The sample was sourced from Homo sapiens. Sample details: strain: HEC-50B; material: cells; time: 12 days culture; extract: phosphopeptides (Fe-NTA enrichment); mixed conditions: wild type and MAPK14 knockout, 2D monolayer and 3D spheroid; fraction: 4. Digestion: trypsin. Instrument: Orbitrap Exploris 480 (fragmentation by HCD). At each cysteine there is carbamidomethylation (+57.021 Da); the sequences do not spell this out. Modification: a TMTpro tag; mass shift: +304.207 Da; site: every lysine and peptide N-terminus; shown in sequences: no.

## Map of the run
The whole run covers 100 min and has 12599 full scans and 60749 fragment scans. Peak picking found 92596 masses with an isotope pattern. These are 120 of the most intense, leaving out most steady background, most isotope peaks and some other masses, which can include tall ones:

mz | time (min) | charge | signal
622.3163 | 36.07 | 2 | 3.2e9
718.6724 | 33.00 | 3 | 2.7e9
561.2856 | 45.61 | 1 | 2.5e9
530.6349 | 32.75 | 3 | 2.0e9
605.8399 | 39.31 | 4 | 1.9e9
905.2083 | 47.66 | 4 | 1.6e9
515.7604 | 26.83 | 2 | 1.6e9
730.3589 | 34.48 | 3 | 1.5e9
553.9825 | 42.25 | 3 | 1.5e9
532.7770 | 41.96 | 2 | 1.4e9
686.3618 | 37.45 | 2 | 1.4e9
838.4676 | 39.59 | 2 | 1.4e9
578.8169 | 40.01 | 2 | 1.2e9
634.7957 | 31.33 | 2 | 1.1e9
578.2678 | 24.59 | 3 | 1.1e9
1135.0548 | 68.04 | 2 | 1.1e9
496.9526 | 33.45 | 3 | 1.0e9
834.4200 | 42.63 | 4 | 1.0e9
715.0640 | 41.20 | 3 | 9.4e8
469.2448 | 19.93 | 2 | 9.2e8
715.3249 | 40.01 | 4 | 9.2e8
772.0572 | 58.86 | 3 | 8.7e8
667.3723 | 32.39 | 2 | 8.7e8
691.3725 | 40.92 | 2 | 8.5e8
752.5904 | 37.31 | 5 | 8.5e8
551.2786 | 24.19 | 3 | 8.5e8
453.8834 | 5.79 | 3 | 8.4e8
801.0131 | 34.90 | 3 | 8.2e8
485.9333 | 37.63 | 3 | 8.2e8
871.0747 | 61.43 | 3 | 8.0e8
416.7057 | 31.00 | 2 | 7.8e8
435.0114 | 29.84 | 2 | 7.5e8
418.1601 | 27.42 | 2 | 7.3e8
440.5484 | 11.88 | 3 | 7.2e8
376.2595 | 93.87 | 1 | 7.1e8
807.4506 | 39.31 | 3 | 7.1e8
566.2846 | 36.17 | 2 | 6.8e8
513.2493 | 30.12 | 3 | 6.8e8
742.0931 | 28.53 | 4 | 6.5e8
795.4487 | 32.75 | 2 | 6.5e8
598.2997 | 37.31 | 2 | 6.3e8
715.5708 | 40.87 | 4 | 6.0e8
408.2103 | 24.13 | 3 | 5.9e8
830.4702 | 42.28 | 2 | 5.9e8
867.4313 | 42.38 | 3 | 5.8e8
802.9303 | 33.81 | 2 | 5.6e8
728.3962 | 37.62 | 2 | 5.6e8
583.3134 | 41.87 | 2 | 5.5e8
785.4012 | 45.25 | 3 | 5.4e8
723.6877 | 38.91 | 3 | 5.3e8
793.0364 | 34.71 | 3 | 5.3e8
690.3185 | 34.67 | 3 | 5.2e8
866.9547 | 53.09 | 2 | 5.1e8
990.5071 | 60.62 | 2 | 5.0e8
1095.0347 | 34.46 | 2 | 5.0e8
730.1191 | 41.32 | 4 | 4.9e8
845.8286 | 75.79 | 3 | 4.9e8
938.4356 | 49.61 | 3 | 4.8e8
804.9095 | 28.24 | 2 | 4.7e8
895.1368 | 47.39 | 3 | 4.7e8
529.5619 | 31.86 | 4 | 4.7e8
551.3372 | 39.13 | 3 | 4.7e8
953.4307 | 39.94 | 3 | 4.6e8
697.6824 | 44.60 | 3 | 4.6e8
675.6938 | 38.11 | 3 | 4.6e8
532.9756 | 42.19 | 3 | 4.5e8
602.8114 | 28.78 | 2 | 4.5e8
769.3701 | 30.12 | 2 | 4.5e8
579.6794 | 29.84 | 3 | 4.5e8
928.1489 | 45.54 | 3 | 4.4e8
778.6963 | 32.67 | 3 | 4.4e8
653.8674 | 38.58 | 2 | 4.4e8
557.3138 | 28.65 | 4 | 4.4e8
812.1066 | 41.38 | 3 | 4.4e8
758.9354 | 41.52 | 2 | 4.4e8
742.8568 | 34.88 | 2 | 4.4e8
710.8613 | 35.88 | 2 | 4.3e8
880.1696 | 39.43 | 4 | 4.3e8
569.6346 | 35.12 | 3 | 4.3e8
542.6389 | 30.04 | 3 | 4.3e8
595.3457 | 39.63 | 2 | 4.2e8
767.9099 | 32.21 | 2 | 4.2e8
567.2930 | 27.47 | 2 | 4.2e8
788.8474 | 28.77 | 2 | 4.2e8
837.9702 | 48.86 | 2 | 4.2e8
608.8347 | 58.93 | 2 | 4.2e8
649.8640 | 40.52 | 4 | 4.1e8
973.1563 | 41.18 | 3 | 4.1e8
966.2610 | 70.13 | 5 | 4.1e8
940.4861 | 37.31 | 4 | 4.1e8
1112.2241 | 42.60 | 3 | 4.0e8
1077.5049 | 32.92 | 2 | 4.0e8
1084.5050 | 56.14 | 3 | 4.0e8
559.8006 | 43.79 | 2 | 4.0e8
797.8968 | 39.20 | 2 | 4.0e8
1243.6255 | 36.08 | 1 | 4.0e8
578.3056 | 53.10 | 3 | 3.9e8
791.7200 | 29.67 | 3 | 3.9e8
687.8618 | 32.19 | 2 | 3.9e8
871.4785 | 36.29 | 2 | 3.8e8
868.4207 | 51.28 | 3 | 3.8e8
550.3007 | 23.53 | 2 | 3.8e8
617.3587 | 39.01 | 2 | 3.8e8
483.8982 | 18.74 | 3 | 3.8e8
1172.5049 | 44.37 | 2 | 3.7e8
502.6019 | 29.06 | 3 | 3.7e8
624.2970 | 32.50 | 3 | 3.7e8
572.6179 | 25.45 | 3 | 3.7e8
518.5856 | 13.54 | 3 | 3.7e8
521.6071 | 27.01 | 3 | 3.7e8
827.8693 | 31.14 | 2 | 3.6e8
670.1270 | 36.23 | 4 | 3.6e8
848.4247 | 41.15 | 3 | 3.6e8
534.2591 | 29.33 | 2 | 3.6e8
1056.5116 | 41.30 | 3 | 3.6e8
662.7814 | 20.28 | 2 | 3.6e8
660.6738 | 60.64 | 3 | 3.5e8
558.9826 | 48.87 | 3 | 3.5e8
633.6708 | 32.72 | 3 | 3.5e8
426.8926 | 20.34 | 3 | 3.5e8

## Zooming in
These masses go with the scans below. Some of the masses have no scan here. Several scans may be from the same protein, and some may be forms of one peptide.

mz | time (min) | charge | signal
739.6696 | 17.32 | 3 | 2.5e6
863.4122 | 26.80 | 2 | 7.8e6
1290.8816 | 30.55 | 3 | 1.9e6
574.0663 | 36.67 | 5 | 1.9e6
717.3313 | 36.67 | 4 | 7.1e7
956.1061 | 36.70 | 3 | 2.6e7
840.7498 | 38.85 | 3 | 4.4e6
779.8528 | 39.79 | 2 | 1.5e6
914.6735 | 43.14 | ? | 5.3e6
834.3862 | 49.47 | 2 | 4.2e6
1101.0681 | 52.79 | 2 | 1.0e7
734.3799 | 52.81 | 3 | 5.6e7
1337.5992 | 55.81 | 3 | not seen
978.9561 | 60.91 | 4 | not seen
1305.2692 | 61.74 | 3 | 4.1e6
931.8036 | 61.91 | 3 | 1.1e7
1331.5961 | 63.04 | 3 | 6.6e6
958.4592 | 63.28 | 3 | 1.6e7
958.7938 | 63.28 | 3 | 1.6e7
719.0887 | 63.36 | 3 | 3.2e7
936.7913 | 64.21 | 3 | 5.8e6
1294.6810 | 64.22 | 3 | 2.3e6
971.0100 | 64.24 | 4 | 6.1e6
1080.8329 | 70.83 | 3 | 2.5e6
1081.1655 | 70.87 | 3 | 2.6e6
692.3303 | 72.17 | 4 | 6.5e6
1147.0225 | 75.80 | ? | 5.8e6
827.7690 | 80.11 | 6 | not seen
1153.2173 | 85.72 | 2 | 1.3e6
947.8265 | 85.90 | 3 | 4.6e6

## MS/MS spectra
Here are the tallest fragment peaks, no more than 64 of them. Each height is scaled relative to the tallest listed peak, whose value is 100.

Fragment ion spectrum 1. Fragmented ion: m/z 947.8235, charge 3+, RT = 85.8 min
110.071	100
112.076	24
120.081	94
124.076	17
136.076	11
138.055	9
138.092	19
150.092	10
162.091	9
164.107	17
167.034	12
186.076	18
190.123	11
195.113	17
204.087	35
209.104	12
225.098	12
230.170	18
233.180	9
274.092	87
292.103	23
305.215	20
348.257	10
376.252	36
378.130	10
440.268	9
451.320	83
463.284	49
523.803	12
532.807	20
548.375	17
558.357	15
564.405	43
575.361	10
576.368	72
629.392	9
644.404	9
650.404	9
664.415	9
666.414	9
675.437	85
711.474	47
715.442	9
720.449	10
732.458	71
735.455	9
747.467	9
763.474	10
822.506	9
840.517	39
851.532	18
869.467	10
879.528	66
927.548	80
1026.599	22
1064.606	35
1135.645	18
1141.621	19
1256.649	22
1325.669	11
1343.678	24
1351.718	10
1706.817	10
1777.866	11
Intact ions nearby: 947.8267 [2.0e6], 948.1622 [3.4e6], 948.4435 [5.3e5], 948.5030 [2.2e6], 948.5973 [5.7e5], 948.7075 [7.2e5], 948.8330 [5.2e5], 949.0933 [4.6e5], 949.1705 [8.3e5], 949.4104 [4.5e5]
Annotation:
  451.320 y1
  564.405 y2
  711.474 y3
  840.517 y4
  927.548 y5
  1064.606 y6
  532.807 y6^2
  1135.645 y7
  1351.718 y9
  376.252 b1
  463.284 b2
  576.368 b3
  675.437 b4
  732.458 b5
  879.528 b6
  1026.599 b7
  1141.621 b8
  1256.649 b9
  1343.678 b10
  1706.817 b13
  1777.866 b14
  822.506 y4-18
  523.803 y6-18^2
  558.357 b3-18
  1325.669 b10-18
  348.257 a1
  548.375 a3
  851.532 a6
  209.104 int AH
  225.098 int HS
  378.130 int FDD
  110.071 imm(H)
  120.081 imm(F)
  305.215 intact tag
Top candidate: ASIVGFFDDSFSEAHSEFLK (99%)
From: Protein disulfide-isomerase A3 (PDIA3, P30101)

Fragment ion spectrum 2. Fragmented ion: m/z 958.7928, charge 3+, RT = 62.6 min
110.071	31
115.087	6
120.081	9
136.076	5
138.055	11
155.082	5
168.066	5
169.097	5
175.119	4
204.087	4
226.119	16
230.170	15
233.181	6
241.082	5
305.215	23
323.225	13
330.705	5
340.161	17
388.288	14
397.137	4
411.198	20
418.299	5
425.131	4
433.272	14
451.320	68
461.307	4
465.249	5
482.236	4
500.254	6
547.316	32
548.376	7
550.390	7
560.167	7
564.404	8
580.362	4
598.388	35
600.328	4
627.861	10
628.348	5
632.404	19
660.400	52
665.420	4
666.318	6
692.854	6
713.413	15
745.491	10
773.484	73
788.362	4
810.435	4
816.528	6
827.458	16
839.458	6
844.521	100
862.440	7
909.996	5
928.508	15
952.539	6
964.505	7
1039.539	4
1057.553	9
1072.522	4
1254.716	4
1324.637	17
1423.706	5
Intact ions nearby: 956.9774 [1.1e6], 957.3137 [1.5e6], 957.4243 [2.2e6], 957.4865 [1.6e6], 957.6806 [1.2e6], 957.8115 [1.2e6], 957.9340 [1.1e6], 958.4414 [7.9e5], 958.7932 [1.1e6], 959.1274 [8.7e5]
Annotation:
  451.320 y1
  598.388 y2
  713.413 y3
  827.458 y4
  928.508 y5
  1057.553 y6
  433.272 b1
  547.316 b2
  660.400 b3
  773.484 b4
  844.521 b5
  1254.716 b9
  810.435 y4-17
  1039.539 y6-18
  632.404 a3
  745.491 a4
  816.528 a5
  169.097 int AP
  226.119 int PQ
  340.161 int PQN
  411.198 int APQN
  120.081 imm(F)
  305.215 intact tag
Top candidate: QNLLAPQNAVS(ph)S(ph)EETNDFK picked at isotope +1 (99%)
From: Osteopontin (SPP1, P10451)

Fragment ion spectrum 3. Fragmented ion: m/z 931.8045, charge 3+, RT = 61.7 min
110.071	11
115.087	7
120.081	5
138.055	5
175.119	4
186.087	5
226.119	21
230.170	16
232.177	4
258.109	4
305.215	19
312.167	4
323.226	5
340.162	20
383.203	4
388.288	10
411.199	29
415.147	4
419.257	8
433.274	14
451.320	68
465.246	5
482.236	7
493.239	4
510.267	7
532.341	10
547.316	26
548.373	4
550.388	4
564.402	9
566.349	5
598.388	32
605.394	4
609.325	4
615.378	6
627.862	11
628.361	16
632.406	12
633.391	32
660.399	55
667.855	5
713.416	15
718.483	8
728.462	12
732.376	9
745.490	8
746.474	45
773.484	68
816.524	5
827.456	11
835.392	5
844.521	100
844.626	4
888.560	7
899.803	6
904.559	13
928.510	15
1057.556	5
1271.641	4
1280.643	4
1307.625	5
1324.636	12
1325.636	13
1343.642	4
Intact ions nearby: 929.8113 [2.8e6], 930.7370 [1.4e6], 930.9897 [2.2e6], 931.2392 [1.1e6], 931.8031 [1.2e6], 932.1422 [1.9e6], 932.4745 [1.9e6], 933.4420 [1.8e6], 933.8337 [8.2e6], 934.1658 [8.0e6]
Annotation:
  451.320 y1
  598.388 y2
  713.416 y3
  827.456 y4
  928.510 y5
  1057.556 y6
  433.274 b1
  547.316 b2
  660.399 b3
  773.484 b4
  844.521 b5
  632.406 a3
  745.490 a4
  816.524 a5
  186.087 int NA
  226.119 int PQ
  340.162 int PQN
  411.199 int APQN
  510.267 int PQNAV
  120.081 imm(F)
  305.215 intact tag
Top candidate: QNLLAPQNAVS(ph)SEETNDFK (55%); alternatively QNLLAPQNAVSS(ph)EETNDFK (45%)
Too few site-determining ions to place the modification firmly.
From: Osteopontin (SPP1, P10451)

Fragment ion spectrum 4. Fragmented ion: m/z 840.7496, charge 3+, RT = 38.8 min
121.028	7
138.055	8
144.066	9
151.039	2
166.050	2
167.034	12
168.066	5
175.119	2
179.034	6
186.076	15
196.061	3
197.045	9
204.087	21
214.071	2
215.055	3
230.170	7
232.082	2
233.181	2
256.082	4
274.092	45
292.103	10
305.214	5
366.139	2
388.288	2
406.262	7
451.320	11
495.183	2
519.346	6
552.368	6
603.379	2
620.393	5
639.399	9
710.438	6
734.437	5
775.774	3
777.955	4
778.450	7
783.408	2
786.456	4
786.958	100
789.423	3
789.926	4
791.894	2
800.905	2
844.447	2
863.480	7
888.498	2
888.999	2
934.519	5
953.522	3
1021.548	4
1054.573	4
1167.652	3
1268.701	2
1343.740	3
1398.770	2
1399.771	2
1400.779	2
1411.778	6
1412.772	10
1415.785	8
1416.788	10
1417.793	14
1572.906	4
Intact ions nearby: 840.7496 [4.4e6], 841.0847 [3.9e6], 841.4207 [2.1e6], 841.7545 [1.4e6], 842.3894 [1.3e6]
Annotation:
  451.320 y1
  552.368 y2
  639.399 y3
  710.438 y4
  953.522 y6
  1054.573 y7
  1167.652 y8
  406.262 b1
  519.346 b2
  620.393 b3
  734.437 b4
  863.480 b5
  934.519 b6
  1021.548 b7
  138.055 HexNAc fragment
  144.066 HexNAc fragment
  168.066 HexNAc-2H2O
  186.076 HexNAc-H2O
  204.087 HexNAc
  274.092 NeuAc-H2O
  292.103 NeuAc
  366.139 HexHexNAc
  786.958 Y0^2
  888.498 Y1^2
  1572.906 Y0
  305.214 intact tag
  888.999 Y1^2+i
Top candidate: TLTNEASTK plus O-linked sugar of composition HexNAc1Hex1NeuAc2 (+947.323 Da), site not determined (90%)
From: Beta-1,4-galactosyltransferase 4 (B4GALT4, O60513)

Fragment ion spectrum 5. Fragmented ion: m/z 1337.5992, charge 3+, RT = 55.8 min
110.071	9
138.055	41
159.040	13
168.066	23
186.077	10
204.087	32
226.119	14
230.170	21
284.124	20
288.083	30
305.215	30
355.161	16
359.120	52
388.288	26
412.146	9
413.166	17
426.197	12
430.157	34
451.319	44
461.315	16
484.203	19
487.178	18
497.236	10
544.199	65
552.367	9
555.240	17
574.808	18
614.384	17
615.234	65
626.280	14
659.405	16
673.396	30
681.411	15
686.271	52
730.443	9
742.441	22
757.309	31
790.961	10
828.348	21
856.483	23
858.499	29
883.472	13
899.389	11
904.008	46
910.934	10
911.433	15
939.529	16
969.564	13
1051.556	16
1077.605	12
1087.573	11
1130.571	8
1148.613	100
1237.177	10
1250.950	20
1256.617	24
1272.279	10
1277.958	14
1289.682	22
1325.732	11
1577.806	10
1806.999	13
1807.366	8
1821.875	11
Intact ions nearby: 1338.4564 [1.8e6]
Annotation:
  451.319 y1
  614.384 y2
  742.441 y4
  856.483 y5
  969.564 y6
  461.315 b1
  673.396 b3
  1077.605 b6
  1289.682 b8
  910.934 b13^2
  110.071 imm(H)
  305.215 intact tag
  911.433 b13^2+i
Top candidate: RPDIQYPDATDEDITS(ph)HM(ox)ES(ph)EELNGAYK picked at isotope +2 (45%); alternatively RPDIQYPDATDEDIT(ph)S(ph)HM(ox)ESEELNGAYK picked at isotope +2 (25%); alternatively RPDIQYPDATDEDIT(ph)SHM(ox)ES(ph)EELNGAYK picked at isotope +2 (20%)
Too few site-determining ions to place the modification firmly.
From: Osteopontin (SPP1, P10451)

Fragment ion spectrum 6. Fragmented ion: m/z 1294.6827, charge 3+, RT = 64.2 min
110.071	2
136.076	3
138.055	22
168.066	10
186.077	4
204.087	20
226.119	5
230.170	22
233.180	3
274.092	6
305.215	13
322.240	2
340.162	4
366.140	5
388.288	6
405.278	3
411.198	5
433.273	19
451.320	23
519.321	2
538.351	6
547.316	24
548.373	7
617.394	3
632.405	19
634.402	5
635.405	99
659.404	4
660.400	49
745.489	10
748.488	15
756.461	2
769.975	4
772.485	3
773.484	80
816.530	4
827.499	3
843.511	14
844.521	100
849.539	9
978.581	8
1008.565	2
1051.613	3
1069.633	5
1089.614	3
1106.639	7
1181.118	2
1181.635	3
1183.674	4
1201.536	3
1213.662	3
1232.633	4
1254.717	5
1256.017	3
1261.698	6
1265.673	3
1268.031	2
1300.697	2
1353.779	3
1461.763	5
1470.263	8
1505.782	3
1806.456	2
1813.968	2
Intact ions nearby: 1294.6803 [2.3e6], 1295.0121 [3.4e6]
Annotation:
  451.320 y1
  538.351 y2
  635.405 y3
  748.488 y4
  849.539 y5
  978.581 y6
  1106.639 y7
  769.975 y8^2
  843.511 y9^2
  1008.565 y12^2
  1181.118 y15^2
  433.273 b1
  547.316 b2
  660.400 b3
  773.484 b4
  844.521 b5
  1069.633 b7
  1183.674 b8
  1254.717 b9
  1353.779 b10
  617.394 y3-18
  1089.614 y7-17
  1300.697 y18-98^2
  1470.263 y21-98^2
  1505.782 y22-98^2
  756.461 b4-17
  827.499 b5-17
  1051.613 b7-18
  405.278 a1
  519.321 a2
  632.405 a3
  745.489 a4
  816.530 a5
  226.119 int PQ
  340.162 int PQN
  411.198 int APQN
  305.215 intact tag
Top candidate: QNLLAPQNAVS(ph)SEETNDFKQETLPSK picked at isotope +1 (70%); alternatively QNLLAPQNAVSS(ph)EETNDFKQETLPSK picked at isotope +1 (25%)
Too few site-determining ions to place the modification firmly.
From: Osteopontin (SPP1, P10451)

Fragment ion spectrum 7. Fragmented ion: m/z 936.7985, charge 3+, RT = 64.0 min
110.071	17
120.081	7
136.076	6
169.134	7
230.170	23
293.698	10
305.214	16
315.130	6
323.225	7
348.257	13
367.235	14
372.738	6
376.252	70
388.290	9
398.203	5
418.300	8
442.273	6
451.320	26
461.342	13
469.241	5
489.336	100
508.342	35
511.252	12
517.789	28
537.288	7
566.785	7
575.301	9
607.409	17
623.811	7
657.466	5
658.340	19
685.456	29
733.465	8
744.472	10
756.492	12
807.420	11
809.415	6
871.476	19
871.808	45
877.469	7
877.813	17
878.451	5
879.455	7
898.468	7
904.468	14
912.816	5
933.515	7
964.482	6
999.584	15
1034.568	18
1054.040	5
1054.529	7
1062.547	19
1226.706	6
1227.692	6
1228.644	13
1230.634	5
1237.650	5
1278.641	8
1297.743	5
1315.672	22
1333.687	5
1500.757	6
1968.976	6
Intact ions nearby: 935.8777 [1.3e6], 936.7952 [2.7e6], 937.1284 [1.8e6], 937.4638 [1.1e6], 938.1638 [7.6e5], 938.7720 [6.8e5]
Annotation:
  451.320 y1
  508.342 y2
  376.252 b1
  489.336 b2
  685.456 b4
  756.492 b5
  999.584 b7
  1226.706 b9
  1297.743 b10
  733.465 y4-98
  367.235 y4-98^2
  1034.568 y6-98
  517.789 y6-98^2
  575.301 y7-98^2
  348.257 a1
  461.342 a2
  657.466 a4
  315.130 int AQD
  511.252 int PVAQD
  305.214 intact tag
Top candidate: AIPVAQDLNAPS(ph)DWDS(ph)RGK (90%)
From: Osteopontin (SPP1, P10451)

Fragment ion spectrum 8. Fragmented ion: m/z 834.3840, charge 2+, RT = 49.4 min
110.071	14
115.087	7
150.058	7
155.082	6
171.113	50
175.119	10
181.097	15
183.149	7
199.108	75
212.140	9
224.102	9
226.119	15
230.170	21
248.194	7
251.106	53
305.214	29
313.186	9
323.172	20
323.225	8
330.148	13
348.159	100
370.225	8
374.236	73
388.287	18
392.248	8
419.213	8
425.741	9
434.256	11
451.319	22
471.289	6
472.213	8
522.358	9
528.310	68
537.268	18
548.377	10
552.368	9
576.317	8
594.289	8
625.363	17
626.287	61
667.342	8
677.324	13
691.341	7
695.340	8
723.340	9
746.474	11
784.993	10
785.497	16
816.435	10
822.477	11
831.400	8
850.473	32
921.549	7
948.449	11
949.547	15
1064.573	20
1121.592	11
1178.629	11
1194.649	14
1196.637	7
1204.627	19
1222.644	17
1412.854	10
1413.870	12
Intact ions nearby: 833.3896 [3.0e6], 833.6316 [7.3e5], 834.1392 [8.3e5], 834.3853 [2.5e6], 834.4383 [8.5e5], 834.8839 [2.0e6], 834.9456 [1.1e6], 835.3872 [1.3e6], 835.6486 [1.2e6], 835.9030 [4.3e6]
Annotation:
  150.058 y1
  251.106 y2
  348.159 y3
  472.213 b1
  626.287 b3
  723.340 b4
  948.449 b6
  330.148 y3-18
  471.289 b2-98
  528.310 b3-98
  625.363 b4-98
  850.473 b6-98
  949.547 b7-98
  1064.573 b8-98
  1121.592 b9-98
  1222.644 b10-98
  695.340 a4
  323.172 int PPQ
  537.268 int PPQVD
  576.317 int PGPPQV
  594.289 int PPQVDG
  305.214 intact tag
Top candidate: S(ph)PGPPQVDGTPTM (99%)
From: Phosphoinositide 3-kinase adapter protein 1 (PIK3AP1, Q6ZUJ8)

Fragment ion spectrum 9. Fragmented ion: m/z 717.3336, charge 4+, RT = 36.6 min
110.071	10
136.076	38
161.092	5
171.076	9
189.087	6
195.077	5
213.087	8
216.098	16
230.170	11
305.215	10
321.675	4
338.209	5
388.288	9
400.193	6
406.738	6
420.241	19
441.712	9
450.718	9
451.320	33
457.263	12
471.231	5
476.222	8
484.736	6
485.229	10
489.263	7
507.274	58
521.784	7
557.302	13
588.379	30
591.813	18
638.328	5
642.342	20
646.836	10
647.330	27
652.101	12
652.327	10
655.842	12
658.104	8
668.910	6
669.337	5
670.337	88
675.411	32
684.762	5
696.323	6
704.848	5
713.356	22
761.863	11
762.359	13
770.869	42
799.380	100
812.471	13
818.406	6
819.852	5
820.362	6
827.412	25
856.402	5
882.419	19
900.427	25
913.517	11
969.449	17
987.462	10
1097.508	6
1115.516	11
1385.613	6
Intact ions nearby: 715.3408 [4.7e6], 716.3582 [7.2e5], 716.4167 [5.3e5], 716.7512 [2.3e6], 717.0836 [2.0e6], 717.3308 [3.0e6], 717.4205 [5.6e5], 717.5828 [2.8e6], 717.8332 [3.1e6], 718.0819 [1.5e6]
Annotation:
  451.320 y1
  588.379 y2
  675.411 y3
  338.209 y3^2
  812.471 y4
  406.738 y4^2
  913.517 y5
  457.263 y5^2
  521.784 y6^2
  557.302 y7^2
  819.852 y11^2
  420.241 b1
  507.274 b2
  670.337 b3
  799.380 b4
  900.427 b5
  987.462 b6
  1115.516 b7
  591.813 y8-98^2
  655.842 y9-98^2
  696.323 y9-17^2
  713.356 y10-98^2
  770.869 y11-98^2
  827.412 y12-98^2
  489.263 b2-18
  652.327 b3-18
  882.419 b5-18
  969.449 b6-18
  1097.508 b7-18
  642.342 a3
  161.092 int TS-28
  171.076 int TS-18
  189.087 int TS
  216.098 int SQ
  110.071 imm(H)
  136.076 imm(Y)
  305.215 intact tag
Top candidate: DSYETSQLDDQS(ph)AETHSHK (99%)
From: Osteopontin (SPP1, P10451)

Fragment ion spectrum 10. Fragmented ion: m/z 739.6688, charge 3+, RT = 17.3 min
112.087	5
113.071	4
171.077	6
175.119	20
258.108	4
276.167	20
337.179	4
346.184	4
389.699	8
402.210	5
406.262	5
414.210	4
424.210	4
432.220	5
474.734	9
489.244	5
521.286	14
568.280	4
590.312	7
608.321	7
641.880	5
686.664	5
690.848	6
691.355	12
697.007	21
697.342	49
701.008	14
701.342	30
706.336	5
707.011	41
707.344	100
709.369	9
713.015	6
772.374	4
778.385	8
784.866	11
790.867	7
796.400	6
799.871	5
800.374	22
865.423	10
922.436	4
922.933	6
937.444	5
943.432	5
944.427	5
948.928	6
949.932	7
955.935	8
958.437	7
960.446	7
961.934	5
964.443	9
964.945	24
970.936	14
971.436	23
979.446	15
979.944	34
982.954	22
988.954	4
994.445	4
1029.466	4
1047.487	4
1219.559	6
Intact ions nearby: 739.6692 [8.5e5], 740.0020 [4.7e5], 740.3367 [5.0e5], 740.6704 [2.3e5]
Annotation:
  175.119 y1
  276.167 y2
  406.262 b1
  521.286 b2
  608.321 b3
  709.369 b4
  796.400 b5
  432.220 y4-98
  489.244 y9-98^2
  568.280 y11-98^2
  799.871 y16-98^2
  590.312 b3-18
  691.355 b4-18
  778.385 b5-18
  865.423 b6-18
  922.436 b16-98^2
  707.011 precursor-98^3
  112.087 imm(R-17)
  707.344 precursor-98^3+i
  922.933 b16-98^2+i
Top candidate: TDSTSSTASSTSNRSS(ph)TR (65%); alternatively TDSTSSTASSTSNRS(ph)STR (20%)
Too few site-determining ions to place the modification firmly.
From: Phosphoinositide 3-kinase adapter protein 1 (PIK3AP1, Q6ZUJ8)

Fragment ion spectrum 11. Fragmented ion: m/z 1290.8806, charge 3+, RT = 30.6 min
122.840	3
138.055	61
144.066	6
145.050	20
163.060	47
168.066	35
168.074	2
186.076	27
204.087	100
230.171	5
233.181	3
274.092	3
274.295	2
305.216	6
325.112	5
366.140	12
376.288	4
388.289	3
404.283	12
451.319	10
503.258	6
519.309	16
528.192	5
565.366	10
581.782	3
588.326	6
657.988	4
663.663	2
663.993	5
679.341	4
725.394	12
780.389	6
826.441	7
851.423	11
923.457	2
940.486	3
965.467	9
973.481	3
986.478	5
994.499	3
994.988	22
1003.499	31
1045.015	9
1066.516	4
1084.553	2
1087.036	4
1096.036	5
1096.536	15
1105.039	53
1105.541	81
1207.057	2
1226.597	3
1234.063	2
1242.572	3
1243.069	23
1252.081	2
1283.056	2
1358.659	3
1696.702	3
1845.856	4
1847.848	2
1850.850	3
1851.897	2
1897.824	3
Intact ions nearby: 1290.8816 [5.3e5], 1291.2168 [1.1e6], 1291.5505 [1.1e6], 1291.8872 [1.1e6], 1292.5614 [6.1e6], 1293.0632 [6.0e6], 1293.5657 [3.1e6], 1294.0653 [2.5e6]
Annotation:
  451.319 y1
  565.366 y2
  725.394 y3
  826.441 y4
  940.486 y5
  404.283 b1
  519.309 b2
  679.341 b3
  780.389 b4
  851.423 b5
  965.467 b6
  1066.516 b7
  923.457 y5-17
  376.288 a1
  138.055 HexNAc fragment
  144.066 HexNAc fragment
  168.066 HexNAc-2H2O
  186.076 HexNAc-H2O
  204.087 HexNAc
  366.140 HexHexNAc
  528.192 Hex2HexNAc
  1003.499 Y0^2
  1105.039 Y1^2
  305.216 intact tag
  1105.541 Y1^2+i
Top candidate: VDCTANTN(HexNAc2Hex9)TCNK (90%)
From: Protein disulfide-isomerase A3 (PDIA3, P30101)

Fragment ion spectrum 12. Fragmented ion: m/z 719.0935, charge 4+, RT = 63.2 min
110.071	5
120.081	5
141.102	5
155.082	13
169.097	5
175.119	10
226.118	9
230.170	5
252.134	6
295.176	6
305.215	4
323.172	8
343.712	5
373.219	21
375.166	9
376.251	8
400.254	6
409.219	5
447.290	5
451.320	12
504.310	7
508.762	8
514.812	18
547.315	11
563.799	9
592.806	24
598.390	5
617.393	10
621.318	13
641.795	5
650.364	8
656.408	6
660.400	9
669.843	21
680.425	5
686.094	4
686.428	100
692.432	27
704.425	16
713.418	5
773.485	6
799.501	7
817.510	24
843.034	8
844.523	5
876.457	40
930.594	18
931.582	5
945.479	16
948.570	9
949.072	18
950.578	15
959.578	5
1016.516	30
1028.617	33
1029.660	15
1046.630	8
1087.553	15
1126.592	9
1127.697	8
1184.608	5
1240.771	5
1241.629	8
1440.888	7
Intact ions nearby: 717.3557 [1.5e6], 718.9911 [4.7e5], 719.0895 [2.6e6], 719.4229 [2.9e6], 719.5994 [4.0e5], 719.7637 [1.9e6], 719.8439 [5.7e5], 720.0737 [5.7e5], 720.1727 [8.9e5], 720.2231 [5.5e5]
Annotation:
  451.320 y1
  598.390 y2
  713.418 y3
  547.315 b2
  660.400 b3
  773.485 b4
  844.523 b5
  120.081 imm(F)
  305.215 intact tag
Top candidate: QNLLAPQNAVS(ph)S(ph)EETNDFK (50%); alternatively QNLLAPQNAVS(ph)SEET(ph)NDFK (20%); alternatively QNLLAPQNAVSS(ph)EET(ph)NDFK (20%)
Too few site-determining ions to place the modification firmly.
From: Osteopontin (SPP1, P10451)

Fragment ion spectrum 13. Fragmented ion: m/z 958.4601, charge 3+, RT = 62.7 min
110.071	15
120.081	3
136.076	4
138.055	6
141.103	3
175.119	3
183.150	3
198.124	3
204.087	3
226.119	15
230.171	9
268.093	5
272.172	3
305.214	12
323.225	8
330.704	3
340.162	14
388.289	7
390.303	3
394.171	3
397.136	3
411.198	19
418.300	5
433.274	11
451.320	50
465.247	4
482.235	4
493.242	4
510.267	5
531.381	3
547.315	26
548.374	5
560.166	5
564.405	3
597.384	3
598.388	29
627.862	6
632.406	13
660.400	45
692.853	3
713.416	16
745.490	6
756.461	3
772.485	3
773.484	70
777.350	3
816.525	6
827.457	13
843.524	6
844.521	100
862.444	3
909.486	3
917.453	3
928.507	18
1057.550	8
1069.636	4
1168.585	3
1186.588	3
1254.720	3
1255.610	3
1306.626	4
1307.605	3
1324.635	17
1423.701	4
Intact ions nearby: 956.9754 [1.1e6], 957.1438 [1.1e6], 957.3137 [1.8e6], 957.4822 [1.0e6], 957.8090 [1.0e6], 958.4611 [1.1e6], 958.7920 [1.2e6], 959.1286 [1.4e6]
Annotation:
  451.320 y1
  598.388 y2
  713.416 y3
  827.457 y4
  928.507 y5
  1057.550 y6
  1186.588 y7
  433.274 b1
  547.315 b2
  660.400 b3
  773.484 b4
  844.521 b5
  1069.636 b7
  1254.720 b9
  1168.585 y7-18
  1255.610 y8-98
  756.461 b4-17
  632.406 a3
  745.490 a4
  816.525 a5
  198.124 int PQ-28
  226.119 int PQ
  340.162 int PQN
  411.198 int APQN
  510.267 int PQNAV
  120.081 imm(F)
  305.214 intact tag
Top candidate: QNLLAPQNAVS(ph)S(ph)EETNDFK (99%)
From: Osteopontin (SPP1, P10451)

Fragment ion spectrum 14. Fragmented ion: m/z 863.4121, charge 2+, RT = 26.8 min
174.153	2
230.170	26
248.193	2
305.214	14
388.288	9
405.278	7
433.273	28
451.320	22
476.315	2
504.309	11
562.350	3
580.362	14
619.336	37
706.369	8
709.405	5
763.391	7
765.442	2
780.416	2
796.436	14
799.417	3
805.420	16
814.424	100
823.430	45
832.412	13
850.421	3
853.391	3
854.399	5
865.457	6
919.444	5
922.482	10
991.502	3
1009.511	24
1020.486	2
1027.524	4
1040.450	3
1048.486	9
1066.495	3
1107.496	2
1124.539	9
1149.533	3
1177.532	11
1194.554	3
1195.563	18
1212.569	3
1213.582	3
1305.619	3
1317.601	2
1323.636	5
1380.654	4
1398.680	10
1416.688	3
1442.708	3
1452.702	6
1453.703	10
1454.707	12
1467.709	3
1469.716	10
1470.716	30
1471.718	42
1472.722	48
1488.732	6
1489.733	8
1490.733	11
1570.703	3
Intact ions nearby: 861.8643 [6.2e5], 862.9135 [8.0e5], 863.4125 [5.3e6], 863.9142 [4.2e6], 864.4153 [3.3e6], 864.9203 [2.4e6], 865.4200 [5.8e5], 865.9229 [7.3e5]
Annotation:
  451.320 y1
  580.362 y2
  709.405 y3
  796.436 y4
  1107.496 y7
  433.273 b1
  504.309 b2
  619.336 b3
  706.369 b4
  763.391 b5
  562.350 y2-18
  865.457 y5-98
  922.482 y6-98
  1009.511 y7-98
  1124.539 y8-98
  832.412 b6-98
  919.444 b7-98
  1048.486 b8-98
  1177.532 b9-98
  405.278 a1
  476.315 a2
  814.424 precursor-98^2
  305.214 intact tag
Top candidate: QADSGS(ph)SEEK (85%); alternatively QADSGSS(ph)EEK (15%)
Too few site-determining ions to place the modification firmly.
From: Osteopontin (SPP1, P10451)

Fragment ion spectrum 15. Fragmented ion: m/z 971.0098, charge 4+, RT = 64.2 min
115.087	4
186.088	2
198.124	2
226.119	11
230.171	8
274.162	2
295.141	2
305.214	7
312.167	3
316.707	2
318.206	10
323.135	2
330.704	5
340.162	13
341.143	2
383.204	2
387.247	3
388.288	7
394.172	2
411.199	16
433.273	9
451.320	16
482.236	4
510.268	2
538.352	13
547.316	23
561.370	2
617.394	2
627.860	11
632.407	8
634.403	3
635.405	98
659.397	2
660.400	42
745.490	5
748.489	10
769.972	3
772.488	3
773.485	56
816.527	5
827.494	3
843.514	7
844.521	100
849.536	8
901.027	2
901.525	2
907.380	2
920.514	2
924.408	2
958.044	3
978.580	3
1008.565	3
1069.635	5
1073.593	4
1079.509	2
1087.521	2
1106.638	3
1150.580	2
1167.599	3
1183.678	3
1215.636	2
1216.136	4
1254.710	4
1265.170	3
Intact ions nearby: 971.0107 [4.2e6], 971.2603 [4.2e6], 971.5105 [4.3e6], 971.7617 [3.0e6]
Annotation:
  451.320 y1
  538.352 y2
  635.405 y3
  318.206 y3^2
  748.489 y4
  849.536 y5
  978.580 y6
  1106.638 y7
  769.972 y8^2
  843.514 y9^2
  901.027 y10^2
  958.044 y11^2
  1008.565 y12^2
  433.273 b1
  547.316 b2
  660.400 b3
  773.485 b4
  844.521 b5
  1069.635 b7
  1183.678 b8
  1254.710 b9
  617.394 y3-18
  1215.636 y16-98^2
  1265.170 y17-98^2
  827.494 b5-17
  632.407 a3
  745.490 a4
  816.527 a5
  186.088 int NA
  198.124 int PQ-28
  226.119 int PQ
  340.162 int PQN
  411.199 int APQN
  510.268 int PQNAV
  561.370 int KQ
  305.214 intact tag
  901.525 y10^2+i
  1216.136 y16-98^2+i
Top candidate: QNLLAPQNAVS(ph)SEETNDFKQETLPSK (50%); alternatively QNLLAPQNAVSS(ph)EETNDFKQETLPSK (45%)
Too few site-determining ions to place the modification firmly.
From: Osteopontin (SPP1, P10451)

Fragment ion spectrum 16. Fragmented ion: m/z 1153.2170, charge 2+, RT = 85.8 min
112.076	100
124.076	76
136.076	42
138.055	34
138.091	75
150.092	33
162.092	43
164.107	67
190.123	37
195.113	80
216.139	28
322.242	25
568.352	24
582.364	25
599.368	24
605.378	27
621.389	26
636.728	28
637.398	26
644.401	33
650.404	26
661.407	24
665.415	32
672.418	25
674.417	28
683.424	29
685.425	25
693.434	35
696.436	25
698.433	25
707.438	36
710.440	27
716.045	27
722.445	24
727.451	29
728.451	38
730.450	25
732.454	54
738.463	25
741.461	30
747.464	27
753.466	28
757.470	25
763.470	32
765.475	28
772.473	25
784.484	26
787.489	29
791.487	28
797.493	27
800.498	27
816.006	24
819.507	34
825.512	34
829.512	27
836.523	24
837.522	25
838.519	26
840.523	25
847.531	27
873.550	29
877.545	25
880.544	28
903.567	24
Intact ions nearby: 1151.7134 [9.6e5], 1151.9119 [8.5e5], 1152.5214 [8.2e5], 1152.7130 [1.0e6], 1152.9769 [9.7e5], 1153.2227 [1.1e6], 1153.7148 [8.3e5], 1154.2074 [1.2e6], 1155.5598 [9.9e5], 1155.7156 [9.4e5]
Annotation: -
Top candidate: none found

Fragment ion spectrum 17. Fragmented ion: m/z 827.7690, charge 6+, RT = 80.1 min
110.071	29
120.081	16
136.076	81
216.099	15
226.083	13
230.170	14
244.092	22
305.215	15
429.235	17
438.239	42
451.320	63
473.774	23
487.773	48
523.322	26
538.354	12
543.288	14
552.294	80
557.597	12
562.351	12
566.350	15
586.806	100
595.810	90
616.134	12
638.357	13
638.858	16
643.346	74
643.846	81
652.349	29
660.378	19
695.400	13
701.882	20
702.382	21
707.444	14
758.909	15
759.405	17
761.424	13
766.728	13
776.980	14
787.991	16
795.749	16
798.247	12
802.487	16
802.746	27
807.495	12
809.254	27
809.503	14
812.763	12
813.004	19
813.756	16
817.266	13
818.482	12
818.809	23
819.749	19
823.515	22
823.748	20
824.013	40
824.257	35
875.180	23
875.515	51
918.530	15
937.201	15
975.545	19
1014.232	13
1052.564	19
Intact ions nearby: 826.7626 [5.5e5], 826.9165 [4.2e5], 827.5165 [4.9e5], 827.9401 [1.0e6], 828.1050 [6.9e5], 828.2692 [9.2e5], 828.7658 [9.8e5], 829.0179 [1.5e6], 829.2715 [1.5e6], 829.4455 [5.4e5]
Annotation:
  451.320 y1
  566.350 y2
  818.482 y15^3
  875.180 y17^3
  937.201 y19^3
  523.322 b2
  660.378 b3
  761.424 b4
  438.239 b5^2
  487.773 b6^2
  552.294 b7^2
  595.810 b8^2
  652.349 b9^2
  701.882 b10^2
  758.909 b11^2
  429.235 b5-18^2
  543.288 b7-18^2
  586.806 b8-18^2
  643.346 b9-18^2
  643.846 b9-17^2
  216.099 int TN
  226.083 int NE-18
  244.092 int NE
  110.071 imm(H)
  120.081 imm(F)
  136.076 imm(Y)
  305.215 intact tag
  702.382 b10^2+i
  759.405 b11^2+i
  818.809 y15^3+i
  875.515 y17^3+i
Top candidate: FAHTNVESLVNEYDDNGEGIILFRPSHLTNKFEDK (90%)
From: Protein disulfide-isomerase A3 (PDIA3, P30101)

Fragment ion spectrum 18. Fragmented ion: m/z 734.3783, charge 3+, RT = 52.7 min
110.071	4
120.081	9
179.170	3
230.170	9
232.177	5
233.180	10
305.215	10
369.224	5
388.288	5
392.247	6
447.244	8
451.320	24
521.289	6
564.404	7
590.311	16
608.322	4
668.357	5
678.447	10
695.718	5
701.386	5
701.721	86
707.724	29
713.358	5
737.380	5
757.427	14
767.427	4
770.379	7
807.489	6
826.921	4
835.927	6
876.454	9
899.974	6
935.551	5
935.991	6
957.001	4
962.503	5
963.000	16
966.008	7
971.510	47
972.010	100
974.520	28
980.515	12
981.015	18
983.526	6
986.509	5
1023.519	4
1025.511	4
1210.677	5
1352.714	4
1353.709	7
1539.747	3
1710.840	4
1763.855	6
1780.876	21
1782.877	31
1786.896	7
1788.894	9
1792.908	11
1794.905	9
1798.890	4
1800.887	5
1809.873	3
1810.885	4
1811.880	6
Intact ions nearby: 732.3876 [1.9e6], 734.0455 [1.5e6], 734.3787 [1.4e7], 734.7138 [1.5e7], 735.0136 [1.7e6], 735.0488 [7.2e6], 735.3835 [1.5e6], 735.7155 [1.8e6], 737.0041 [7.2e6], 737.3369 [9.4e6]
Annotation:
  451.320 y1
  564.404 y2
  678.447 y3
  807.489 y4
  935.551 y5
  1210.677 y7
  757.427 y9^2
  1809.873 y11
  392.247 b1
  521.289 b2
  590.311 b3-98
  737.380 b4-98
  447.244 b5-98^2
  713.358 b9-98^2
  1539.747 b10-98
  770.379 b10-98^2
  826.921 b11-98^2
  701.721 precursor-98^3
  120.081 imm(F)
  305.215 intact tag
  1810.885 y11+i
  1811.880 y11+2i
Top candidate: SES(ph)FRFQQENLK (99%)
From: Phosphoinositide 3-kinase adapter protein 1 (PIK3AP1, Q6ZUJ8)

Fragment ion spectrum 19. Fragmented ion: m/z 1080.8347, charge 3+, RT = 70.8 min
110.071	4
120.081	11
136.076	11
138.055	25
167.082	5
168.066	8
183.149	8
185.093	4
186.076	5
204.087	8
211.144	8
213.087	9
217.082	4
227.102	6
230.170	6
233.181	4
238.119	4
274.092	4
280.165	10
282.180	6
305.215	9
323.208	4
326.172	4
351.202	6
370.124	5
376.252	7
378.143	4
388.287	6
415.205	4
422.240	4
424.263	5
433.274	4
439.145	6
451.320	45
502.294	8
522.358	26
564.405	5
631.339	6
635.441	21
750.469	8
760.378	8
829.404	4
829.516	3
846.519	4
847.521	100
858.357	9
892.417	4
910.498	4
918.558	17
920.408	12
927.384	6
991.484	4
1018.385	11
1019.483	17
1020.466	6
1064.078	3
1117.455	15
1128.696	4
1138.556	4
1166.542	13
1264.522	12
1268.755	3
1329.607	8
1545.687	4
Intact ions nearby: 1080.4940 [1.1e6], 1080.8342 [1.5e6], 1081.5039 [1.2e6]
Annotation:
  451.320 y1
  522.358 y2
  635.441 y3
  750.469 y4
  847.521 y5
  424.263 y5^2
  918.558 y6
  1128.696 y8
  376.252 b1
  433.274 b2
  858.357 b5
  1018.385 b6
  1117.455 b7
  1264.522 b8
  829.516 y5-18
  1268.755 y10-98
  502.294 b3-98
  631.339 b4-98
  760.378 b5-98
  920.408 b6-98
  1019.483 b7-98
  1166.542 b8-98
  1329.607 b9-98
  1545.687 b11-98
  183.149 int PL-28
  185.093 int PD-28
  211.144 int PL
  213.087 int PD
  217.082 int TD
  282.180 int PLA
  326.172 int PDL
  378.143 int S(ph)PL
  120.081 imm(F)
  136.076 imm(Y)
  305.215 intact tag
Top candidate: AGS(ph)EECVFYTDETAS(ph)PLAPDLAK picked at isotope +1 (95%)
From: Protein MTSS 2 (MTSS2, Q765P7)

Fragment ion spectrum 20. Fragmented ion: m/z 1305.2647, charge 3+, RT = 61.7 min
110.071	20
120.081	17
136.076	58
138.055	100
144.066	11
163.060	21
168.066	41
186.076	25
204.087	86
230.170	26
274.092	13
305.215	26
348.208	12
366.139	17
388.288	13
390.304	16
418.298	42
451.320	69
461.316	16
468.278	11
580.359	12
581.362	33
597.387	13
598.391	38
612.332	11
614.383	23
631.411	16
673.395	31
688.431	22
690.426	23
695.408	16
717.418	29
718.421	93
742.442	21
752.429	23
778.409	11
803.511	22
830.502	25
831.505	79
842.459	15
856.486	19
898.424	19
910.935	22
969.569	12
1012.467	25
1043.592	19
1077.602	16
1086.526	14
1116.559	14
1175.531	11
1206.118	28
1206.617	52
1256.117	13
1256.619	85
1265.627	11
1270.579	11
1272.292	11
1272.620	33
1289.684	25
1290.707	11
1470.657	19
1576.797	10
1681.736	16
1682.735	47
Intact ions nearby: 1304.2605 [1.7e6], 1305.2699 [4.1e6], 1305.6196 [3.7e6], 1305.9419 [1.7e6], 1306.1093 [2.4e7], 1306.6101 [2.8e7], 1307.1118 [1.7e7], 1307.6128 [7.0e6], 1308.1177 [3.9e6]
Annotation:
  451.320 y1
  614.383 y2
  742.442 y4
  856.486 y5
  969.569 y6
  461.316 b1
  673.395 b3
  1077.602 b6
  1289.684 b8
  1576.797 b11
  910.935 b13^2
  1272.292 precursor-98^3
  110.071 imm(H)
  136.076 imm(Y)
  305.215 intact tag
  1272.620 precursor-98^3+i
Top candidate: RPDIQYPDATDEDITSHMES(ph)EELNGAYK picked at isotope +1 (45%); alternatively RPDIQYPDATDEDITS(ph)HMESEELNGAYK picked at isotope +1 (30%); alternatively RPDIQYPDATDEDIT(ph)SHMESEELNGAYK picked at isotope +1 (10%)
Too few site-determining ions to place the modification firmly.
From: Osteopontin (SPP1, P10451)

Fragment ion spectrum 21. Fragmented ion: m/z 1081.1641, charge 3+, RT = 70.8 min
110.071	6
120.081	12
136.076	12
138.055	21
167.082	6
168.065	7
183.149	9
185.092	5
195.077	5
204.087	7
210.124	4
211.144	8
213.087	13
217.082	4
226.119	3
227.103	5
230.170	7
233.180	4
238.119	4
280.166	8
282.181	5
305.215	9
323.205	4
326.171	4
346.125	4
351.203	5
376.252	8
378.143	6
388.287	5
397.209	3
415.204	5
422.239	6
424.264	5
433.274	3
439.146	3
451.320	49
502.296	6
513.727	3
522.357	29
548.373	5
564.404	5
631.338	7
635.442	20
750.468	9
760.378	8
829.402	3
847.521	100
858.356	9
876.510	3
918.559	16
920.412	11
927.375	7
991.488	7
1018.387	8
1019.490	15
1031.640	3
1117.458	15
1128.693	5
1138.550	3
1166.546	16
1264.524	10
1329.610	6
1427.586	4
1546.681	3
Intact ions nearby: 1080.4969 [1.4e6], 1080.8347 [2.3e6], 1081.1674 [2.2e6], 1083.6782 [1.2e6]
Annotation:
  451.320 y1
  522.357 y2
  635.442 y3
  750.468 y4
  847.521 y5
  424.264 y5^2
  918.559 y6
  1031.640 y7
  1128.693 y8
  376.252 b1
  433.274 b2
  858.356 b5
  1018.387 b6
  1117.458 b7
  1264.524 b8
  1427.586 b9
  502.296 b3-98
  631.338 b4-98
  760.378 b5-98
  920.412 b6-98
  1166.546 b8-98
  1329.610 b9-98
  183.149 int PL-28
  185.092 int PD-28
  211.144 int PL
  213.087 int PD
  217.082 int TD
  282.181 int PLA
  326.171 int PDL
  346.125 int TDE
  378.143 int S(ph)PL
  397.209 int LAPD
  120.081 imm(F)
  136.076 imm(Y)
  305.215 intact tag
Top candidate: AGS(ph)EECVFYTDETAS(ph)PLAPDLAK picked at isotope +2 (80%); alternatively AGS(ph)EECVFYTDET(ph)ASPLAPDLAK picked at isotope +2 (10%); alternatively AGS(ph)EECVFYT(ph)DETASPLAPDLAK picked at isotope +2 (5%)
Too few site-determining ions to place the modification firmly.
From: Protein MTSS 2 (MTSS2, Q765P7)

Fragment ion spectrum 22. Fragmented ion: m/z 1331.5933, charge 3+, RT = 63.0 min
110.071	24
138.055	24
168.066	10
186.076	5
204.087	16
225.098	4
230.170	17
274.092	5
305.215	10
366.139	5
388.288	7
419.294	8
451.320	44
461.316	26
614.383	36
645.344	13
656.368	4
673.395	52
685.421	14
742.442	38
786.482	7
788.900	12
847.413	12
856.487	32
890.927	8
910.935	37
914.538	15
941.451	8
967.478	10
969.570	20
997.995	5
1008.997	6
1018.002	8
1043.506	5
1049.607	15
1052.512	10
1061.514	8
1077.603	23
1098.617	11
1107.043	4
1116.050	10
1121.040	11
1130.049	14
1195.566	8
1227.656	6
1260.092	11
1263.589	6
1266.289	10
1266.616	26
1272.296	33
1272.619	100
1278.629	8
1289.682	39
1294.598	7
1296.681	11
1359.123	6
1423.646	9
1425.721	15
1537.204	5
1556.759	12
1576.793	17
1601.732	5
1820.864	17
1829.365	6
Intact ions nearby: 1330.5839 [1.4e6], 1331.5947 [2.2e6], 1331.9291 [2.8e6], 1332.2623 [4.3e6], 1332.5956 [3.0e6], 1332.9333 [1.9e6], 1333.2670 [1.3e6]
Annotation:
  451.320 y1
  614.383 y2
  685.421 y3
  742.442 y4
  856.487 y5
  969.570 y6
  1098.617 y7
  1227.656 y8
  461.316 b1
  673.395 b3
  786.482 b4
  914.538 b5
  1077.603 b6
  1289.682 b8
  645.344 b8^2
  1576.793 b11
  788.900 b11^2
  1820.864 b13
  910.935 b13^2
  967.478 b14^2
  1296.681 y9-98
  1425.721 y10-98
  1556.759 y11-98
  847.413 y12-98^2
  890.927 y13-98^2
  656.368 b3-17
  1008.997 b15-98^2
  1052.512 b16-98^2
  1121.040 b17-98^2
  1049.607 a6
  225.098 int SH
  110.071 imm(H)
  305.215 intact tag
Top candidate: RPDIQYPDATDEDIT(ph)SHMES(ph)EELNGAYK (50%); alternatively RPDIQYPDATDEDITS(ph)HMES(ph)EELNGAYK (45%)
Too few site-determining ions to place the modification firmly.
From: Osteopontin (SPP1, P10451)

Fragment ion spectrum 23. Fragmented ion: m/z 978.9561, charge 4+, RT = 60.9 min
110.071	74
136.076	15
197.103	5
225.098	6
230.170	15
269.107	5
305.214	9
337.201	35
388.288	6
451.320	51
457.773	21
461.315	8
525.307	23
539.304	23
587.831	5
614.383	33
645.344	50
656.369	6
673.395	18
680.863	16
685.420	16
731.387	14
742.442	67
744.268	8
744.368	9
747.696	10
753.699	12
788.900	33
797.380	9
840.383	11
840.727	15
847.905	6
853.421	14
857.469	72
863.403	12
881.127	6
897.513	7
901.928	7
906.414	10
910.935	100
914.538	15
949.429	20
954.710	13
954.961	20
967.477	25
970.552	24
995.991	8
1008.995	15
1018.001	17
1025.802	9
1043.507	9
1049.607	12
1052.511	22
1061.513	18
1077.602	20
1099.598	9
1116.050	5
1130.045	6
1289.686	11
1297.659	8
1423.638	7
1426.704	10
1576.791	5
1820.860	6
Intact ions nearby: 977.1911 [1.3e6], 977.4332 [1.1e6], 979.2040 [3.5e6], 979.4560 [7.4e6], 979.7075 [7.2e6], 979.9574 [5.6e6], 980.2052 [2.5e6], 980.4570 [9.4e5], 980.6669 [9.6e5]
Annotation:
  451.320 y1
  614.383 y2
  685.420 y3
  742.442 y4
  461.315 b1
  673.395 b3
  337.201 b3^2
  914.538 b5
  457.773 b5^2
  1077.602 b6
  539.304 b6^2
  587.831 b7^2
  1289.686 b8
  645.344 b8^2
  680.863 b9^2
  731.387 b10^2
  1576.791 b11
  788.900 b11^2
  853.421 b12^2
  1820.860 b13
  910.935 b13^2
  967.477 b14^2
  1018.001 b15^2
  1061.513 b16^2
  1130.045 b17^2
  753.699 b17^3
  797.380 b18^3
  656.369 b3-17
  897.513 b5-17
  901.928 b13-18^2
  1008.995 b15-18^2
  1052.511 b16-18^2
  1423.638 b22-98^2
  1049.607 a6
  197.103 int SH-28
  225.098 int SH
  269.107 int HM
  110.071 imm(H)
  136.076 imm(Y)
  305.214 intact tag
Top candidate: RPDIQYPDATDEDITSHMES(ph)EELNGAYK (85%); alternatively RPDIQYPDATDEDITS(ph)HMESEELNGAYK (10%); alternatively RPDIQYPDATDEDIT(ph)SHMESEELNGAYK (5%)
Too few site-determining ions to place the modification firmly.
From: Osteopontin (SPP1, P10451)

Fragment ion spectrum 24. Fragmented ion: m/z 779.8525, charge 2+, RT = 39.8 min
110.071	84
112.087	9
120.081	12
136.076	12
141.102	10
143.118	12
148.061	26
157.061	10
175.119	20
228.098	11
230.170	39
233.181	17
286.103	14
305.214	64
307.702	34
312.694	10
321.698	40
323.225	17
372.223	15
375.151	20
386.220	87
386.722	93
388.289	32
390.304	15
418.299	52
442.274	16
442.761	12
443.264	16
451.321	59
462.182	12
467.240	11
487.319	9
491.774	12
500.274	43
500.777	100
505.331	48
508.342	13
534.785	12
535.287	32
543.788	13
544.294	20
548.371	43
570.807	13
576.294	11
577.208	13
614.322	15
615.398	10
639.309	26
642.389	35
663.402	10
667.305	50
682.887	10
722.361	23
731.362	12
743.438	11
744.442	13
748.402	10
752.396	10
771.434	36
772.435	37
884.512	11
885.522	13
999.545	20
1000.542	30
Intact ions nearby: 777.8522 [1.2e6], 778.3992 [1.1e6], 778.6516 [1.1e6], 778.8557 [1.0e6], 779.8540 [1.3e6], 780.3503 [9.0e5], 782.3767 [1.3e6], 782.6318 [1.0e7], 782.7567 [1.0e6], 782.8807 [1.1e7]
Annotation:
  148.061 y1
  418.299 b1
  505.331 b2
  642.389 b3
  771.434 b4
  884.512 b5
  442.761 b5^2
  999.545 b6
  500.274 b6^2
  543.788 b7^2
  375.151 y4-98
  462.182 y5-98
  577.208 y6-98
  487.319 b2-18
  534.785 b7-18^2
  390.304 a1
  743.438 a4
  110.071 imm(H)
  305.214 intact tag
Top candidate: ISHELDSASS(ph)E (70%); alternatively ISHELDSAS(ph)SE (15%); alternatively ISHELDS(ph)ASSE (10%)
Too few site-determining ions to place the modification firmly.
From: Osteopontin (SPP1, P10451)

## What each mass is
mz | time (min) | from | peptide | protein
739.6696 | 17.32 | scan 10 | TDSTSSTASSTSNRSS(ph)TR (site uncertain) | PIK3AP1
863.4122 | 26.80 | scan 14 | QADSGS(ph)SEEK (site uncertain) | SPP1
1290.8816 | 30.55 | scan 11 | VDCTANTN(HexNAc2Hex9)TCNK | PDIA3
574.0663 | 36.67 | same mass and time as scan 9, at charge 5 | DSYETSQLDDQS(ph)AETHSHK | SPP1
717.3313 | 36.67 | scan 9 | DSYETSQLDDQS(ph)AETHSHK | SPP1
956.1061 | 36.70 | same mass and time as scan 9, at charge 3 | DSYETSQLDDQS(ph)AETHSHK | SPP1
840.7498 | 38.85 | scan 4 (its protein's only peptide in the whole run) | TLTNEASTK with O-linked sugar of composition HexNAc1Hex1NeuAc2 (+947.323 Da) (unlocalised) | B4GALT4 (rests on one peptide)
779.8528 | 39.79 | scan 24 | ISHELDSASS(ph)E (site uncertain) | SPP1
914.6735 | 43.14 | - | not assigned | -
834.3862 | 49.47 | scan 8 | S(ph)PGPPQVDGTPTM | PIK3AP1
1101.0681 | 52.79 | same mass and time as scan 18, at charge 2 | SES(ph)FRFQQENLK | PIK3AP1
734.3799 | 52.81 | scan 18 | SES(ph)FRFQQENLK | PIK3AP1
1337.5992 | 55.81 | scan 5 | RPDIQYPDATDEDITS(ph)HM(ox)ES(ph)EELNGAYK picked at isotope +2 (site uncertain) | SPP1
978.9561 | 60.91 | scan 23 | RPDIQYPDATDEDITSHMES(ph)EELNGAYK (site uncertain) | SPP1
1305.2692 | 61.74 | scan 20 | RPDIQYPDATDEDITSHMES(ph)EELNGAYK picked at isotope +1 (site uncertain) | SPP1
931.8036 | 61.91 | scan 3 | QNLLAPQNAVS(ph)SEETNDFK (site uncertain) | SPP1
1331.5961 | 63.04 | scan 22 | RPDIQYPDATDEDIT(ph)SHMES(ph)EELNGAYK (site uncertain) | SPP1
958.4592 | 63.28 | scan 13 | QNLLAPQNAVS(ph)S(ph)EETNDFK | SPP1
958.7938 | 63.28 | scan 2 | QNLLAPQNAVS(ph)S(ph)EETNDFK picked at isotope +1 | SPP1
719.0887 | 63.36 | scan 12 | QNLLAPQNAVS(ph)S(ph)EETNDFK (site uncertain) | SPP1
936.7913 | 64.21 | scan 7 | AIPVAQDLNAPS(ph)DWDS(ph)RGK | SPP1
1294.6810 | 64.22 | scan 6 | QNLLAPQNAVS(ph)SEETNDFKQETLPSK picked at isotope +1 (site uncertain) | SPP1
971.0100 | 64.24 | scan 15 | QNLLAPQNAVS(ph)SEETNDFKQETLPSK (site uncertain) | SPP1
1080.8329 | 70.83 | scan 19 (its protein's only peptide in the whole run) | AGS(ph)EECVFYTDETAS(ph)PLAPDLAK picked at isotope +1 | MTSS2 (rests on one peptide)
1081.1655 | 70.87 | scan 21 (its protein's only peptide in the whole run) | AGS(ph)EECVFYTDETAS(ph)PLAPDLAK picked at isotope +2 (site uncertain) | MTSS2 (rests on one peptide)
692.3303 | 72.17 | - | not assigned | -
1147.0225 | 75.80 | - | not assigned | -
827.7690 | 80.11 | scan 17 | FAHTNVESLVNEYDDNGEGIILFRPSHLTNKFEDK | PDIA3
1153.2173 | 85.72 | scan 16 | not assigned | -
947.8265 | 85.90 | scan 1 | ASIVGFFDDSFSEAHSEFLK | PDIA3

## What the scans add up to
- Scans 1, 11 and 17: 3 peptides of Protein disulfide-isomerase A3 (PDIA3, P30101). These scans cover residues 83-94, 154-173 and 184-218 of its 505 residues.
- Scans 2, 3, 5, 6, 7, 9, 12, 13, 14, 15, 20, 22, 23 and 24: 7 peptides of Osteopontin (SPP1, P10451). These scans cover residues 21-30, 52-77, 176-241 and 302-312 of its 314 residues.
- Scans 8, 10 and 18: 3 peptides of Phosphoinositide 3-kinase adapter protein 1 (PIK3AP1, Q6ZUJ8). These scans cover residues 640-651, 716-733 and 759-771 of its 805 residues.